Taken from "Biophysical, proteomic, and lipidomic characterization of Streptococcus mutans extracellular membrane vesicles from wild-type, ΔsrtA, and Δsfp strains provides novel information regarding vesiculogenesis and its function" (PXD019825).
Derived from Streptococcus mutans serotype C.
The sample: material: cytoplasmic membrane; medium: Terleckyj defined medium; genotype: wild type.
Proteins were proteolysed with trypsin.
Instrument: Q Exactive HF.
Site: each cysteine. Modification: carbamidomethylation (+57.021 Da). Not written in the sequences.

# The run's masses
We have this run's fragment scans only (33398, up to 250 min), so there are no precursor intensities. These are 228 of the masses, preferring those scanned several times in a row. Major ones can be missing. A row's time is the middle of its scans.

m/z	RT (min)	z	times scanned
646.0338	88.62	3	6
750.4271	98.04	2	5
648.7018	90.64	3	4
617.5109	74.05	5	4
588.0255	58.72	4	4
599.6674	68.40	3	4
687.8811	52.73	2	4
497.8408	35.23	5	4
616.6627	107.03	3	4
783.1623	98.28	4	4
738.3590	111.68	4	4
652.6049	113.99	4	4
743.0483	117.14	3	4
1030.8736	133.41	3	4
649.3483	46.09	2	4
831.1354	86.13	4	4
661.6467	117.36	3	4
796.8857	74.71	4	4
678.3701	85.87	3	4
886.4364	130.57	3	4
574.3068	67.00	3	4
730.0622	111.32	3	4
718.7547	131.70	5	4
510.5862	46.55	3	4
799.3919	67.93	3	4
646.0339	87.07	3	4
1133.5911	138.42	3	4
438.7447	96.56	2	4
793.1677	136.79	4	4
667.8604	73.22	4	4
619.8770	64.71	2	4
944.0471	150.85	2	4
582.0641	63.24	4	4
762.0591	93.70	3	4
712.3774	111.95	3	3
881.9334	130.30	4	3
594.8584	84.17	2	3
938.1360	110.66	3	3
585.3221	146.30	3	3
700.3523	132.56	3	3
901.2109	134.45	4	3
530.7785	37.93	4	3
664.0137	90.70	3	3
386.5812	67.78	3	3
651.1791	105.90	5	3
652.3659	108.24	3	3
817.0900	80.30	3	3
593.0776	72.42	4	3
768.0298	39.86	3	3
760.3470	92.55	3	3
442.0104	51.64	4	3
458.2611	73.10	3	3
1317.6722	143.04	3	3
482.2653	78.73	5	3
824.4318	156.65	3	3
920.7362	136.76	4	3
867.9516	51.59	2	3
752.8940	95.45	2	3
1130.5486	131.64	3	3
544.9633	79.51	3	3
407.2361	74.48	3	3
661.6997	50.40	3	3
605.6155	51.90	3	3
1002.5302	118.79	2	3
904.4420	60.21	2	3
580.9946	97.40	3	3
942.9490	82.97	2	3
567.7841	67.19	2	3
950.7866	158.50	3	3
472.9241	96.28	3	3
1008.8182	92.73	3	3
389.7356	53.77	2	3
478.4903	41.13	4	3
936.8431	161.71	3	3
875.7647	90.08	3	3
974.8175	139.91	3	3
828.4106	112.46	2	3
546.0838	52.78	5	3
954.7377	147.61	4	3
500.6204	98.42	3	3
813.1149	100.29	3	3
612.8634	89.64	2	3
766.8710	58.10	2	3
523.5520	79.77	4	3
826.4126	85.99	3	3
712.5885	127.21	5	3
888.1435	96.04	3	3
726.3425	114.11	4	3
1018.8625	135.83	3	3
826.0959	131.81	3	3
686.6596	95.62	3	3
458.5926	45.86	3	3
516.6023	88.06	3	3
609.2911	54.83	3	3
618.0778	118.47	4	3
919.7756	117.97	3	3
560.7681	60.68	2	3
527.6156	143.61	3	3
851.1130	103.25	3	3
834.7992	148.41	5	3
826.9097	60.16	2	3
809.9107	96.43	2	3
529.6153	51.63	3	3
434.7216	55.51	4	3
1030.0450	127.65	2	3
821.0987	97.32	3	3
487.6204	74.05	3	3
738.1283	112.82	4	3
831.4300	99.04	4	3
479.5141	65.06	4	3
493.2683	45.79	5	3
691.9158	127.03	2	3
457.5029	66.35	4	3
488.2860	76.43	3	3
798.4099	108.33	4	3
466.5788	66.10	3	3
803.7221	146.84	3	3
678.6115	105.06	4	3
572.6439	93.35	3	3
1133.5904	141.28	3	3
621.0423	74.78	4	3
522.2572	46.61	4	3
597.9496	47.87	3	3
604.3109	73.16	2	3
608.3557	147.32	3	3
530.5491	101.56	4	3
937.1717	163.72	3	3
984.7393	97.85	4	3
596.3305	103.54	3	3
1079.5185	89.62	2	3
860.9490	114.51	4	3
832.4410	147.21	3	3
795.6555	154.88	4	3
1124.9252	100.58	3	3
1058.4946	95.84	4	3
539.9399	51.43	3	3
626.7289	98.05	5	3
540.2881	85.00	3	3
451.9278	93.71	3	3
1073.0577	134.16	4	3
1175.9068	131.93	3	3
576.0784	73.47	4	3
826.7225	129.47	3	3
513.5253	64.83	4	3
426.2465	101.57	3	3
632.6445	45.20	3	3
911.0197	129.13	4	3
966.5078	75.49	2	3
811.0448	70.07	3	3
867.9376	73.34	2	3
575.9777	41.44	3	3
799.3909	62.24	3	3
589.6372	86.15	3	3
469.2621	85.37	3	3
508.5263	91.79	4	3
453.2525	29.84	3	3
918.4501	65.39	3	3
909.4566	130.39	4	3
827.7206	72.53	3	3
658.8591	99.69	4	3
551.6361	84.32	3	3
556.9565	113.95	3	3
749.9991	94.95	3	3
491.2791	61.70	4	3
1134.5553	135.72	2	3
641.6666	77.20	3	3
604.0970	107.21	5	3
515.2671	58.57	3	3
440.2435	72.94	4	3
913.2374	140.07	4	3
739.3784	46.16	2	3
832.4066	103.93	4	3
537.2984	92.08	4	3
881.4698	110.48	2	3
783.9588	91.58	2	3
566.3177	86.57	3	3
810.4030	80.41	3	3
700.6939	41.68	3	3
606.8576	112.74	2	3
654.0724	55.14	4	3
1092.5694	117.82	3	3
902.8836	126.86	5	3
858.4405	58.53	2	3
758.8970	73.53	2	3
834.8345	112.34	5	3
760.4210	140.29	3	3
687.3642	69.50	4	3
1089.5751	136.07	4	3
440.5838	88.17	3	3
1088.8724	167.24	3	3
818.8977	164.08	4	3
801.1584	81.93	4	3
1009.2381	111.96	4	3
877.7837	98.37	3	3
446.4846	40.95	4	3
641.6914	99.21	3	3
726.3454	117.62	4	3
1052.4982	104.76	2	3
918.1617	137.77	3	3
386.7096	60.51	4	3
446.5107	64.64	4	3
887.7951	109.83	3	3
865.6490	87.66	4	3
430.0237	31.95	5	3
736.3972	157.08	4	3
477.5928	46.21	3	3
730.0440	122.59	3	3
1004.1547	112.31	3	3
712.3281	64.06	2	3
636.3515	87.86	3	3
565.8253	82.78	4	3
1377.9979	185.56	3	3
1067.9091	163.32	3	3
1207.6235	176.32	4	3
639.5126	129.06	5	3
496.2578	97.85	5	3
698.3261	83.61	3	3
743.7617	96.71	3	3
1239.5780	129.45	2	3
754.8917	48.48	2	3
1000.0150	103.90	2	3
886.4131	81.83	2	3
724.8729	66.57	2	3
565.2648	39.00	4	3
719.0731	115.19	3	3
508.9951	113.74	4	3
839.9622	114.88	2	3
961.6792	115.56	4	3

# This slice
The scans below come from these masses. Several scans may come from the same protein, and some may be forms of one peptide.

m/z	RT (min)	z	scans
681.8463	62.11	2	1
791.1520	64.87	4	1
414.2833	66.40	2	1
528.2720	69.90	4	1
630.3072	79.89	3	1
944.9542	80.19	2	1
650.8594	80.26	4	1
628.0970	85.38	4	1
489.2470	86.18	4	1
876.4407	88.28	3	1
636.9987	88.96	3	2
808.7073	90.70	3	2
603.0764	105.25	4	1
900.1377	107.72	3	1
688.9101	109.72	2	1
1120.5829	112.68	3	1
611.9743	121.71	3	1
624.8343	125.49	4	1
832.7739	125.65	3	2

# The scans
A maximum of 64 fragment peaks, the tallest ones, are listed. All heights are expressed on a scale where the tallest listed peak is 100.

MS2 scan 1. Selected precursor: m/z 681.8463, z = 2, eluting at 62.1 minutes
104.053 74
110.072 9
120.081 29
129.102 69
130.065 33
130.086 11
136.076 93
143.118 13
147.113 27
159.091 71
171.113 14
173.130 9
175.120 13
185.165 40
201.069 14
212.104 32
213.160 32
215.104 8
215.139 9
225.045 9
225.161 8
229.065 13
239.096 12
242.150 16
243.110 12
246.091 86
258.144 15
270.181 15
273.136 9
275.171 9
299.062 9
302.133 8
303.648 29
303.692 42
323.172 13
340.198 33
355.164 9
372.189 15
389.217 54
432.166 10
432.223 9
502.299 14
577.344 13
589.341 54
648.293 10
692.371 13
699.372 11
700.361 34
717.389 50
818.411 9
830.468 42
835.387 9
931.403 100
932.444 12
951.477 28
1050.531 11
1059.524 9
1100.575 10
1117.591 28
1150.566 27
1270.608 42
Interpreted peaks: 246.091: b2; 104.053: imm M; 159.091: imm W; 129.102: y1-18; 389.217: y3; 589.341: y5; 717.389: y6; 830.468: y7; 700.361: y6-17; 1117.591: y9; 147.113: y1; 242.150: internal IQ; 258.144: y2-17; 372.189: y3-17; 502.299: y4; 229.065: b2-17; 243.110: internal NQ; 130.086: y1-17; 699.372: y6-18; 432.166: b3; 1100.575: y9-17; 215.139: internal TI; 275.171: y2
Leading candidate: MNWTIQSINQK (prob. 99%)
Protein: Dihydrodipicolinate reductase (IGS65_005290, A0AAX1JZJ1)
Another precursor seems to contribute: VGIAVDSMPNKPWTDEQR (3+, m/z 681.67): 175.120: y1; 270.181: b3; 432.223: y3; 648.293: y5; 1059.524: y8

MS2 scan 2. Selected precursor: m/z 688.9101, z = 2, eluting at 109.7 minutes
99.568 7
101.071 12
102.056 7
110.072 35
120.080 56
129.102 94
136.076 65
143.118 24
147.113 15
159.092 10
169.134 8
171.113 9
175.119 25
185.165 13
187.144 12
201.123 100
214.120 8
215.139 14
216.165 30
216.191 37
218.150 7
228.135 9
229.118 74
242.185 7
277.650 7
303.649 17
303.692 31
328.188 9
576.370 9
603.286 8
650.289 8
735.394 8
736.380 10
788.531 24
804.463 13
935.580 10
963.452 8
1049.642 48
Interpreted peaks: 201.123: a2; 129.102: y1-18; 229.118: b2; 120.080: imm F; 1049.642: y9; 788.531: y7; 147.113: y1; 935.580: y8; 576.370: y5; 328.188: b3
Leading candidate: DLVNFVLTSLKK (prob. 99%)
Protein: Peptidoglycan branched peptide synthesis protein MurM (murM, Q8DV07)

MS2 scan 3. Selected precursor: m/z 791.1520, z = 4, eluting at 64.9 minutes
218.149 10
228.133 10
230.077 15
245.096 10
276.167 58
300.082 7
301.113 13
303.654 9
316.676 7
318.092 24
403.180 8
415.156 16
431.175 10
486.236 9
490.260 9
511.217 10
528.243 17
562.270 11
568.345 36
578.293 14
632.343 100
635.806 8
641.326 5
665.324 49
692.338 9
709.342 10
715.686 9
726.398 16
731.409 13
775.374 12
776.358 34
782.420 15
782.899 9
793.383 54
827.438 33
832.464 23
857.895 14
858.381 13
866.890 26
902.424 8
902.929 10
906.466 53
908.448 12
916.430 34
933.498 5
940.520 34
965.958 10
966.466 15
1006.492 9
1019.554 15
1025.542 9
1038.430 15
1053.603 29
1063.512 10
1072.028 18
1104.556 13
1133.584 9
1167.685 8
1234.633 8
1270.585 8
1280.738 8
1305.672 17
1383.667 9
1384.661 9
Interpreted peaks: 793.383: y7; 906.466: y8; 665.324: y6; 776.358: y7-17; 1072.028: b19^2; 1019.554: y9; 578.293: y5; 775.374: y7-18; 562.270: b10^2; 218.149: y2; 1063.512: b19-17^2; 1384.661: b12 iso1; 1133.584: y10; 1383.667: b12; 692.338: b12^2; 1006.492: b18-17^2; 635.806: b11^2; 1270.585: b11; 1234.633: y11
Leading candidate: IGISKEEHDNFIKNSSQTNLLQSSSWAK (prob. 90%)
Protein: Peptidoglycan branched peptide synthesis protein MurM (murM, Q8DV07)

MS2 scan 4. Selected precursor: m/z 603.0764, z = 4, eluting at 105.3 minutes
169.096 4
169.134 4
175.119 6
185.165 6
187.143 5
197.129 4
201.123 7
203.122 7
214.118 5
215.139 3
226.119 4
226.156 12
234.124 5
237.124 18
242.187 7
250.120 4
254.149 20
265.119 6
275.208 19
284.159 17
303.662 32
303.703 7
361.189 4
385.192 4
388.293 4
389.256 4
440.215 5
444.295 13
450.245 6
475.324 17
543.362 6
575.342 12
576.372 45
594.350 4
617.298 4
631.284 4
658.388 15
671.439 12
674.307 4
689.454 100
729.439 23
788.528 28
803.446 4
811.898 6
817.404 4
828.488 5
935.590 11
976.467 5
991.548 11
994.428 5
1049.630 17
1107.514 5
Relative to scan 2, the neutral mass is about 1032.47 Da heavier. Recurring here: scan 2's y5, y7, y8 and y9.
Interpreted peaks: 689.454: y6; 576.372: y5; 788.528: y7; 254.149: b3; 275.208: y2; 475.324: y4; 1049.630: y9; 226.156: a3; 671.439: y6-18; 935.590: y8; 201.123: internal SL; 242.187: internal LK; 214.118: internal VN; 187.143: internal LT-28; 169.134: internal PV-28; 197.129: internal PV; 361.189: internal VNF; 388.293: y3; 385.192: b4; 215.139: internal LT
Leading candidate: GPVMNYQDKDLVNFVLTSLKK (prob. 99%)
Protein: Peptidoglycan branched peptide synthesis protein MurM (murM, Q8DV07)
Another precursor seems to contribute: TYLPADGVYVADVIVGR (3+, m/z 603.33): 175.119: y1; 265.119: b2; 444.295: y4; 543.362: y5; 658.388: y6; 817.404: b8; 828.488: y8

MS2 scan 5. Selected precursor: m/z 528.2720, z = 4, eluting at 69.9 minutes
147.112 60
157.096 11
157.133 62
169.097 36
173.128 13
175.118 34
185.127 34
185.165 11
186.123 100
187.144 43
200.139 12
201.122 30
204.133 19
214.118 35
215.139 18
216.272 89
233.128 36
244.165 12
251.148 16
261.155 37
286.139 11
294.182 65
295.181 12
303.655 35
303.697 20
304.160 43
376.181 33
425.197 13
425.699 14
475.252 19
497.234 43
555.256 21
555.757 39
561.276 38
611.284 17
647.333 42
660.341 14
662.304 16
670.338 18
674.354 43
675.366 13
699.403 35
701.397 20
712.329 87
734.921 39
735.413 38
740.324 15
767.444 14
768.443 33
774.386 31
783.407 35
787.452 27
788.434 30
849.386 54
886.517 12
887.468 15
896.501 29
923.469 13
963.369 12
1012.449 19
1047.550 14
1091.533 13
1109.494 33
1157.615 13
Interpreted peaks: 186.123: a2; 712.329: y6; 294.182: y2; 147.112: y1; 849.386: y7; 555.757: y9^2 iso1; 561.276: internal QRFE; 214.118: b2; 1109.494: y9; 774.386: b6; 555.256: y9^2; 1012.449: y8; 611.284: y5; 887.468: b7; 425.699: y7^2 iso1; 425.197: y7^2
Leading candidate: NVQRFEILPYHTMGEFK via the M+1 peak (prob. 99%)
Protein: Pyruvate formate-lyase-activating enzyme (act, O68575)

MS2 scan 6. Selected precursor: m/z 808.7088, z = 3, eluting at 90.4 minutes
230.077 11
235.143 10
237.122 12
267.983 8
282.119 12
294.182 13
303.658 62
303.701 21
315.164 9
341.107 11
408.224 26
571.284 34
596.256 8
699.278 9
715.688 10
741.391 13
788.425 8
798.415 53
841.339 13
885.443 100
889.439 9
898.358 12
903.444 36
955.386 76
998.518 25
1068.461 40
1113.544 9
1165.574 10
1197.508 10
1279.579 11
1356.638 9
Interpreted peaks: 885.443: y8; 955.386: b9; 798.415: y7; 1068.461: b10; 571.284: y4; 408.224: y3; 998.518: y9; 741.391: y6; 294.182: y2; 841.339: b7; 898.358: b8; 282.119: b3; 230.077: internal ND; 1197.508: b11; 1356.638: y12; 1113.544: y10; 315.164: internal LSGG; 596.256: b5
Leading candidate: GSHWQNMGGIENDLSGGLYNFK (prob. 99%)
Protein: Peptidoglycan branched peptide synthesis protein MurM (murM, Q8DV07)

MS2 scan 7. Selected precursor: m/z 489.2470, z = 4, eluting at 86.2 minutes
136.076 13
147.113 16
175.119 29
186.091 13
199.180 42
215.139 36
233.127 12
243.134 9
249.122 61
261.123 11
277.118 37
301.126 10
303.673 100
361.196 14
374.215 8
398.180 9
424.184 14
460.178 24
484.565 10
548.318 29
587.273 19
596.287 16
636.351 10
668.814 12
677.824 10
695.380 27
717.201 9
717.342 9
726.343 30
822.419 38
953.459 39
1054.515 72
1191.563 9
Interpreted peaks: 1054.515: y8; 249.122: a2; 953.459: y7; 822.419: y6; 277.118: b2; 215.139: internal EI-28; 726.343: y11^2; 175.119: y1; 587.273: y9-18^2; 596.287: y9^2; 361.196: y2; 136.076: imm Y; 668.814: y10-18^2; 233.127: internal PY-28; 261.123: internal PY; 301.126: internal YH; 636.351: y4; 677.824: y10^2; 484.565: y11^3; 1191.563: y9; 717.342: y11-18^2; 243.134: internal EI; 398.180: internal PYH
Leading candidate: FEILPYHTMGEFKWR (prob. 99%)
Protein: Pyruvate formate-lyase-activating enzyme (act, O68575)

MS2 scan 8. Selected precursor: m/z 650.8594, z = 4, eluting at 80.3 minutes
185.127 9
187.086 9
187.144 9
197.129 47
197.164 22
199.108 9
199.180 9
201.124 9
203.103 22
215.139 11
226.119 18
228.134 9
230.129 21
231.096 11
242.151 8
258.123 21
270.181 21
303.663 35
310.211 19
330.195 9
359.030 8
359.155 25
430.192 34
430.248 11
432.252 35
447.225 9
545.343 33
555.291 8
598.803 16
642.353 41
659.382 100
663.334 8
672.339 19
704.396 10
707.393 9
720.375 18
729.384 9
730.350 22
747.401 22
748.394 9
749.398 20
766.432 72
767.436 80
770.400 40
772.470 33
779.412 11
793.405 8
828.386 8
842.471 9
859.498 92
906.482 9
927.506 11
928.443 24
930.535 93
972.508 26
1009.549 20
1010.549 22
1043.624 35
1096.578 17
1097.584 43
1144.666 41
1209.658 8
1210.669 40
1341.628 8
Interpreted peaks: 659.382: y5; 930.535: y8; 859.498: y7; 766.432: b20^3; 197.129: internal IT-18; 1144.666: y10; 642.353: y5-17; 770.400: b13-18^2; 1043.624: y9; 432.252: y3; 545.343: y4; 772.470: y6; 972.508: b8; 747.401: b6; 749.398: y19^3; 672.339: b11^2; 720.375: b12-17^2; 226.119: internal PQ; 598.803: b10^2; 430.248: y7^2; 779.412: b13^2; 927.506: y16^2; 215.139: internal IT; 201.124: internal SL; 842.471: y7-17; 228.134: internal LN; 906.482: b16-17^2; 187.144: internal IT-28; 330.195: y5^2; 185.127: internal LA; 729.384: b6-18; 663.334: b11-18^2; 555.291: b9^2
Leading candidate: KLLDNYPQHSFITLASLNLKER (prob. 99%)
Protein: Peptidoglycan branched peptide synthesis protein MurM (murM, Q8DV07)

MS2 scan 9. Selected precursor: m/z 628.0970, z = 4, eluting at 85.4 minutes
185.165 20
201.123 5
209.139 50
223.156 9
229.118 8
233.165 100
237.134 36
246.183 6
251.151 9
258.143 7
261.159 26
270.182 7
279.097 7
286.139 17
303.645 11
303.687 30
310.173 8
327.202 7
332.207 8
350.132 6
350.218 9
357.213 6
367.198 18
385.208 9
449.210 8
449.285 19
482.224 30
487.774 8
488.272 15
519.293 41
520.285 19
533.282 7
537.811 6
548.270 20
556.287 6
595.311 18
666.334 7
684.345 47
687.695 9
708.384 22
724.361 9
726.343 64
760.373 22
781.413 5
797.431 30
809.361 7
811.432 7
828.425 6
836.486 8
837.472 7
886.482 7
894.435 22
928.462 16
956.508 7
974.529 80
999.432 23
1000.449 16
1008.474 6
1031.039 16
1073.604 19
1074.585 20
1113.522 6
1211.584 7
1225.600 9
Interpreted peaks: 209.139: a2; 237.134: b2; 708.384: y6; 520.285: y4-18; 449.285: b4; 595.311: y5; 1031.039: y18^2; 350.218: b3; 724.361: b13^2; 687.695: y18^3; 332.207: b3-18; 836.486: y7; 828.425: b15-18^2; 246.183: y2; 350.132: internal GEY
Leading candidate: HVLVPGLTDRDEDLIKLGEYVK (prob. 90%)
Protein: Pyruvate formate-lyase-activating enzyme (act, O68575)

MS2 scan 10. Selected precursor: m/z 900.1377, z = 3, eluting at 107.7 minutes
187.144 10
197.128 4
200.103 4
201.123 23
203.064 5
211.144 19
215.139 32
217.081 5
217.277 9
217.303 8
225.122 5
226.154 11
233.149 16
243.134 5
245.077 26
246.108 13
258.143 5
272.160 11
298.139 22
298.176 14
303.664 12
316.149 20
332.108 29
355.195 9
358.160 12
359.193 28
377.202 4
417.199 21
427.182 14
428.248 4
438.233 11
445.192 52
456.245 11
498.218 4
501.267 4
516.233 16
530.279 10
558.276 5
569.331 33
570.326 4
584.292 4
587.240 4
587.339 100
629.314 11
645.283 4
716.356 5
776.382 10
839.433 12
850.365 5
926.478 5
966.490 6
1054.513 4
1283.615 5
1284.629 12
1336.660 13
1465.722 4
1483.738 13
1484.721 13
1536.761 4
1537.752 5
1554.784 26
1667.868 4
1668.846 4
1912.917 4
Interpreted peaks: 587.339: y6; 445.192: b4; 569.331: y6-18; 215.139: y2-18; 332.108: internal SDE; 359.193: y4-18; 245.077: internal DE; 201.123: b2; 298.139: b3-18; 417.199: a4; 316.149: b3; 211.144: internal PL; 233.149: y2; 427.182: b4-18; 298.176: internal TVP; 1483.738: b13; 246.108: internal SGT; 358.160: internal DEI; 629.314: b6; 456.245: internal PLSGT; 272.160: y3-18; 530.279: a5; 776.382: b7; 355.195: internal PLSG; 243.134: internal EI; 203.064: internal SD; 558.276: b5; 225.122: internal EI-18; 258.143: internal LSG; 1283.615: b11; 217.081: internal DT; 197.128: internal VP; 377.202: y4; 1465.722: b13-18
Leading candidate: LSDEIAFLQEHLSQGKDTVPLSGTL (prob. 99%)
Protein: Peptidoglycan branched peptide synthesis protein MurM (murM, Q8DV07)

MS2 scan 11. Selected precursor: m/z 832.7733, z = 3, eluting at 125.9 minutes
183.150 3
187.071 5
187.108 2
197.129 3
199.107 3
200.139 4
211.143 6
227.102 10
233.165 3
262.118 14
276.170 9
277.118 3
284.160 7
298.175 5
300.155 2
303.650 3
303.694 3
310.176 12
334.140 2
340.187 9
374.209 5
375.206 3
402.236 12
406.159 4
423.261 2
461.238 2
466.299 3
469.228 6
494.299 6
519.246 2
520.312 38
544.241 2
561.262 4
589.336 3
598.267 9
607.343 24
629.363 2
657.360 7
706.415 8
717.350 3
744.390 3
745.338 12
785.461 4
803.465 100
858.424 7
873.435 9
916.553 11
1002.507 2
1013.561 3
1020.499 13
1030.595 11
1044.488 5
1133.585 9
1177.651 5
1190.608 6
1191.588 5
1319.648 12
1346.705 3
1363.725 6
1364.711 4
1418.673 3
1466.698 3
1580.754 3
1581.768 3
Interpreted peaks: 803.465: y7; 520.312: y4; 607.343: y5; 262.118: internal FN; 1020.499: b8; 1319.648: b11; 745.338: internal PEIEEF; 402.236: y7^2; 310.176: y2; 1030.595: y9; 916.553: y8; 227.102: internal PE; 340.187: internal PEI; 873.435: b7; 1133.585: b9; 276.170: b2; 598.267: internal PEIEE; 706.415: y6; 284.160: internal PVS; 657.360: internal PVSPLY; 494.299: internal PVSPL; 469.228: internal PEIE; 211.143: internal LP; 1363.725: y12; 1190.608: b10; 374.209: internal PLY; 298.175: internal SPL; 187.071: internal GE; 1177.651: y10; 406.159: internal EEF; 785.461: y7-18; 199.107: internal PE-28; 197.129: internal PV; 277.118: internal EF; 1346.705: y12-17; 1581.768: b13 iso1; 183.150: internal LP-28; 1013.561: y9-17; 744.390: b6; 1580.754: b13; 589.336: y10^2; 519.246: internal IEEF; 300.155: internal IGE; 423.261: y3; 461.238: internal SPLY; 187.108: internal VS; 334.140: internal GEF
Leading candidate: FKPEIEEFIGEFNLPVSPLYK (prob. 99%)
Protein: Peptidoglycan branched peptide synthesis protein MurM (murM, Q8DV07)

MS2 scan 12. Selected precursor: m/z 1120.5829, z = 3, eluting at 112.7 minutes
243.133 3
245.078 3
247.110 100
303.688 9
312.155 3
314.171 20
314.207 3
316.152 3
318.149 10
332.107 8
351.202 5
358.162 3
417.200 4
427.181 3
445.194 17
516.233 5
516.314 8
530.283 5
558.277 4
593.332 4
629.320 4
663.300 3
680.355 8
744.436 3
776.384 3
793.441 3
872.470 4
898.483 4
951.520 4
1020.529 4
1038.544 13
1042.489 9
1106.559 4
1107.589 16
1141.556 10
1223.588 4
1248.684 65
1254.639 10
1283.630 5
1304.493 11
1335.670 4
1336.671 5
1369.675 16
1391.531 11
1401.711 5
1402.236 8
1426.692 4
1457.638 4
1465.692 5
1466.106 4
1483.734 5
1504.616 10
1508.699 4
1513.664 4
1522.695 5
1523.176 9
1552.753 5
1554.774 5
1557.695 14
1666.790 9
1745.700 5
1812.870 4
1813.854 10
Compared with scan 10, the neutral mass is about 661.34 Da heavier. Recurring here: scan 10's b3, b4, b5, b6, b7, b11 and b13. Shifted by that mass: that scan's y4 to 1038.544 (y10 here), y6 to 1248.684 (y12 here).
Interpreted peaks: 1248.684: y12; 314.171: internal EIA; 445.194: b4; 1107.589: y21^2; 1038.544: y10; 680.355: y6; 332.107: internal SDE; 1483.734: b13; 530.283: a5; 1283.630: b11; 351.202: y3; 1401.711: y26^2; 951.520: y9; 558.277: b5; 629.320: b6; 1020.529: y10-18; 593.332: y5; 417.200: a4; 793.441: y7; 776.384: b7; 358.162: internal DEI; 316.152: b3; 314.207: internal LSL; 427.181: b4-18
Leading candidate: LSDEIAFLQEHLSQGKDTVPLSGTLSLEFGK (prob. 99%)
Protein: Peptidoglycan branched peptide synthesis protein MurM (murM, Q8DV07)

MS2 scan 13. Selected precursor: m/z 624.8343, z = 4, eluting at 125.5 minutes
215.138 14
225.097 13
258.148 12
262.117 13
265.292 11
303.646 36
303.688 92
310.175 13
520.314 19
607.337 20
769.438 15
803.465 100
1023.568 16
Same neutral mass as scan 11, at another charge and at about the same time. Recurring here: scan 11's y2, y4, y5 and y7.
Interpreted peaks: 803.465: y7; 607.337: y5; 520.314: y4; 310.175: y2; 262.117: internal FN
Leading candidate: FKPEIEEFIGEFNLPVSPLYK (prob. 60%)
Protein: Peptidoglycan branched peptide synthesis protein MurM (murM, Q8DV07), if the peptide is right

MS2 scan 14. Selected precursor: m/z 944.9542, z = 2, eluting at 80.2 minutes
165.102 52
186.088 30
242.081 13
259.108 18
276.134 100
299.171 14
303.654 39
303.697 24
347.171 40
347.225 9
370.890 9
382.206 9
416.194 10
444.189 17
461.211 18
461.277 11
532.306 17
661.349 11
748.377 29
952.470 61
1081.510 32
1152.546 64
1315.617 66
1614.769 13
Interpreted peaks: 276.134: b2; 1315.617: y12; 1152.546: y11; 952.470: y9; 347.171: b3; 1081.510: y10; 186.088: internal AN; 748.377: y7; 259.108: b2-17; 461.211: b4; 532.306: y5; 444.189: b4-17; 299.171: internal ANI; 661.349: y6; 347.225: y3
Leading candidate: FQANIYAEGFSEANLSK (prob. 99%)
Protein: Peptidoglycan branched peptide synthesis protein MurM (murM, Q8DV07)

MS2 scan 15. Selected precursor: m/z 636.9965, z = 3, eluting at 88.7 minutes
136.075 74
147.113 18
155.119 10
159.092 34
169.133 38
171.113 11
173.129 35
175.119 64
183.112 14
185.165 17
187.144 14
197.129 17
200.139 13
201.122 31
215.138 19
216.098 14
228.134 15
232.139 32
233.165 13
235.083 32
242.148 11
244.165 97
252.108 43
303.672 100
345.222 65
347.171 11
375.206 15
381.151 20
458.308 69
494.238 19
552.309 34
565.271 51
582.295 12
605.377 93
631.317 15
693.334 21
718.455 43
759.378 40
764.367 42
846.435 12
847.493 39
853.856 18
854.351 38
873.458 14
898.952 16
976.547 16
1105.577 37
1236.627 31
Interpreted peaks: 605.377: y5; 458.308: y4; 345.222: y3; 175.119: y1; 718.455: y6; 847.493: y7; 1105.577: y9; 173.129: a2; 201.122: b2; 1236.627: y10; 976.547: y8; 631.317: precursor-17^3; 183.112: b2-18
Leading candidate: LSQSEKMEEELFLGLR (prob. 99%)
Protein: Heme chaperone HemW (IGS65_001555, A0AAX1K3C8)

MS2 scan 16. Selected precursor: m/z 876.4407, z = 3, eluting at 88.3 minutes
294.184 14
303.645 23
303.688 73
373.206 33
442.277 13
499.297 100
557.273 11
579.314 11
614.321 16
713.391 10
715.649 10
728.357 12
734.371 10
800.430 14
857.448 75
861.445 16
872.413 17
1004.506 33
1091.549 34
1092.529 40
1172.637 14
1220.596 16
Interpreted peaks: 499.297: y5; 857.448: y9; 1091.549: y11; 1004.506: y10; 614.321: y6; 1220.596: y12; 800.430: y8; 442.277: y4; 734.371: b6; 713.391: y7
Leading candidate: VDYEKVTGLVNSTESFGSVDGPGIR via the M+1 peak (prob. 85%)
Protein: Pyruvate formate-lyase-activating enzyme (act, O68575)

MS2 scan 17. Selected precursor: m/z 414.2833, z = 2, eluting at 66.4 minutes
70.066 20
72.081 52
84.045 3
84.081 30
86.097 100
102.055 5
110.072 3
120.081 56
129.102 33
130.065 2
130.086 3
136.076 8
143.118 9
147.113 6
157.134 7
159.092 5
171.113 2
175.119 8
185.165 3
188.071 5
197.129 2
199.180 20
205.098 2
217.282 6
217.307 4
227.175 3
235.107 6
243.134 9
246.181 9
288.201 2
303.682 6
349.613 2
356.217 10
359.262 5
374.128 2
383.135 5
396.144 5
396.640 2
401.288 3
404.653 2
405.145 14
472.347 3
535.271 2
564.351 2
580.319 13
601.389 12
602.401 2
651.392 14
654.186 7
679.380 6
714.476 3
Interpreted peaks: 86.097: imm L/I; 72.081: imm V; 129.102: y1-18; 84.081: imm K-17; 199.180: a2; 601.389: y5; 356.217: b3; 243.134: internal LE; 246.181: y2; 147.113: y1; 102.055: imm E; 359.262: y3; 714.476: y6; 84.045: imm E-18; 130.086: y1-17; 472.347: y4; 227.175: b2
Leading candidate: LLELIVK (prob. 99%)
Protein: Ribosomal silencing factor RsfS (rsfS, A0AAX1K2G7)

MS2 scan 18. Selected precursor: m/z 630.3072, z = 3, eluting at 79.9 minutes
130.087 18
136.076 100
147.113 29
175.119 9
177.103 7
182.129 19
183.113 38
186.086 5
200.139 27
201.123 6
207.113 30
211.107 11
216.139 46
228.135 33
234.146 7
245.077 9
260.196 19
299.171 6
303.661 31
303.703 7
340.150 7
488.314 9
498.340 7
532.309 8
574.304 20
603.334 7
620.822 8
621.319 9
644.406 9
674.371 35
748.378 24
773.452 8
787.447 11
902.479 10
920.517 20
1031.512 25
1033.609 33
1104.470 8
Interpreted peaks: 136.076: imm Y; 147.113: y1; 748.378: y7; 574.304: b5; 130.087: y1-17; 532.309: y5; 234.146: y2; 299.171: internal ANI
Leading candidate: FQANIYAEGFSEANLSK (prob. 90%)
Protein: Peptidoglycan branched peptide synthesis protein MurM (murM, Q8DV07)

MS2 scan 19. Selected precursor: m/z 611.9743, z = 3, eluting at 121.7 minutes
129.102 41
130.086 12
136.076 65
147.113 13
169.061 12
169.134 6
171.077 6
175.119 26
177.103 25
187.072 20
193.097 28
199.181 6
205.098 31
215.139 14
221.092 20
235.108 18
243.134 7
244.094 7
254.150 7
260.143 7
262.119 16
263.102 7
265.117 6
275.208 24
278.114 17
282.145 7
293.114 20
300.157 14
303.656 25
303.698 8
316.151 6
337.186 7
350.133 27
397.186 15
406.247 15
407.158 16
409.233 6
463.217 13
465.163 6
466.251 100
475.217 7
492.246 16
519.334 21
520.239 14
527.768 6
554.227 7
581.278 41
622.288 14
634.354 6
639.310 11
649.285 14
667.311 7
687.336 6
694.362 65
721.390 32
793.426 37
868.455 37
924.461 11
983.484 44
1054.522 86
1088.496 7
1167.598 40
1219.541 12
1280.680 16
Interpreted peaks: 1054.522: y9; 136.076: imm Y; 983.484: y8; 129.102: y1-18; 1167.598: y10; 868.455: y7; 721.390: y6; 205.098: b2; 193.097: internal GY-28; 350.133: internal GYE; 177.103: a2; 275.208: y2; 519.334: y4; 221.092: internal GY; 293.114: internal YE; 235.108: internal FS; 278.114: internal GGY; 407.158: internal GGYE; 262.119: b3; 1280.680: y11; 492.246: y8^2; 406.247: y3; 649.285: b6-18; 215.139: internal EL-28; 147.113: y1; 463.217: internal GYEL; 130.086: y1-17; 639.310: a6; 554.227: b5; 243.134: internal EL; 260.143: internal MK; 263.102: internal DF; 667.311: b6; 527.768: y9^2; 465.163: internal DFSD; 316.151: internal SDL; 265.117: internal YE-28; 634.354: y5
Leading candidate: FGGYELLADFSDLMKK (prob. 99%)
Protein: Peptidoglycan branched peptide synthesis protein MurM (murM, Q8DV07)
Another precursor seems to contribute: EGLMTTIHAYTGDQMVLDGPHR (4+, m/z 611.29): 175.119: y1; 187.072: b2; 300.157: b3; 409.233: y3; 466.251: y4; 581.278: y5; 694.362: y6; 793.426: y7

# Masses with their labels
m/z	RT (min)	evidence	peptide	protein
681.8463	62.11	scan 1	MNWTIQSINQK	Dihydrodipicolinate reductase (A0AAX1JZJ1)
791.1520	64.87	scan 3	IGISKEEHDNFIKNSSQTNLLQSSSWAK	murM
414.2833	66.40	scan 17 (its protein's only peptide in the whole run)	LLELIVK	rsfS (rests on one peptide)
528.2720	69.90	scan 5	NVQRFEILPYHTMGEFK via the M+1 peak	act
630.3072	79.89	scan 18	FQANIYAEGFSEANLSK	murM
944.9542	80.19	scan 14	FQANIYAEGFSEANLSK	murM
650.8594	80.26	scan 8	KLLDNYPQHSFITLASLNLKER	murM
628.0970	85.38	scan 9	HVLVPGLTDRDEDLIKLGEYVK	act
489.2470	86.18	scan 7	FEILPYHTMGEFKWR	act
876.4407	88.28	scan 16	VDYEKVTGLVNSTESFGSVDGPGIR via the M+1 peak	act
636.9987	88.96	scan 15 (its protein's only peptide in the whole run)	LSQSEKMEEELFLGLR	Heme chaperone HemW (A0AAX1K3C8) (rests on one peptide)
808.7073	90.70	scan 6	GSHWQNMGGIENDLSGGLYNFK	murM
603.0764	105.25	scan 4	GPVMNYQDKDLVNFVLTSLKK	murM
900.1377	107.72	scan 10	LSDEIAFLQEHLSQGKDTVPLSGTL	murM
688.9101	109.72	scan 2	DLVNFVLTSLKK	murM
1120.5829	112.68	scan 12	LSDEIAFLQEHLSQGKDTVPLSGTLSLEFGK	murM
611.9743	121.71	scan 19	FGGYELLADFSDLMKK	murM
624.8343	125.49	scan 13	FKPEIEEFIGEFNLPVSPLYK (uncertain)	murM, if the peptide is right
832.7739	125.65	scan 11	FKPEIEEFIGEFNLPVSPLYK	murM

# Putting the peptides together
- Scans 2, 3, 4, 6, 8, 10, 11, 12, 14, 18 and 19: 10 peptides of Peptidoglycan branched peptide synthesis protein MurM (murM, Q8DV07). These scans cover residues 6-33, 74-94, 156-172, 190-205, 222-243, 280-310, 344-365 and 368-388 of its 404 residues. Scan 13 may belong here too.
- Scans 5, 7, 9 and 16: 4 peptides of Pyruvate formate-lyase-activating enzyme (act, O68575). These scans cover residues 5-29, 180-201 and 205-223 of its 263 residues.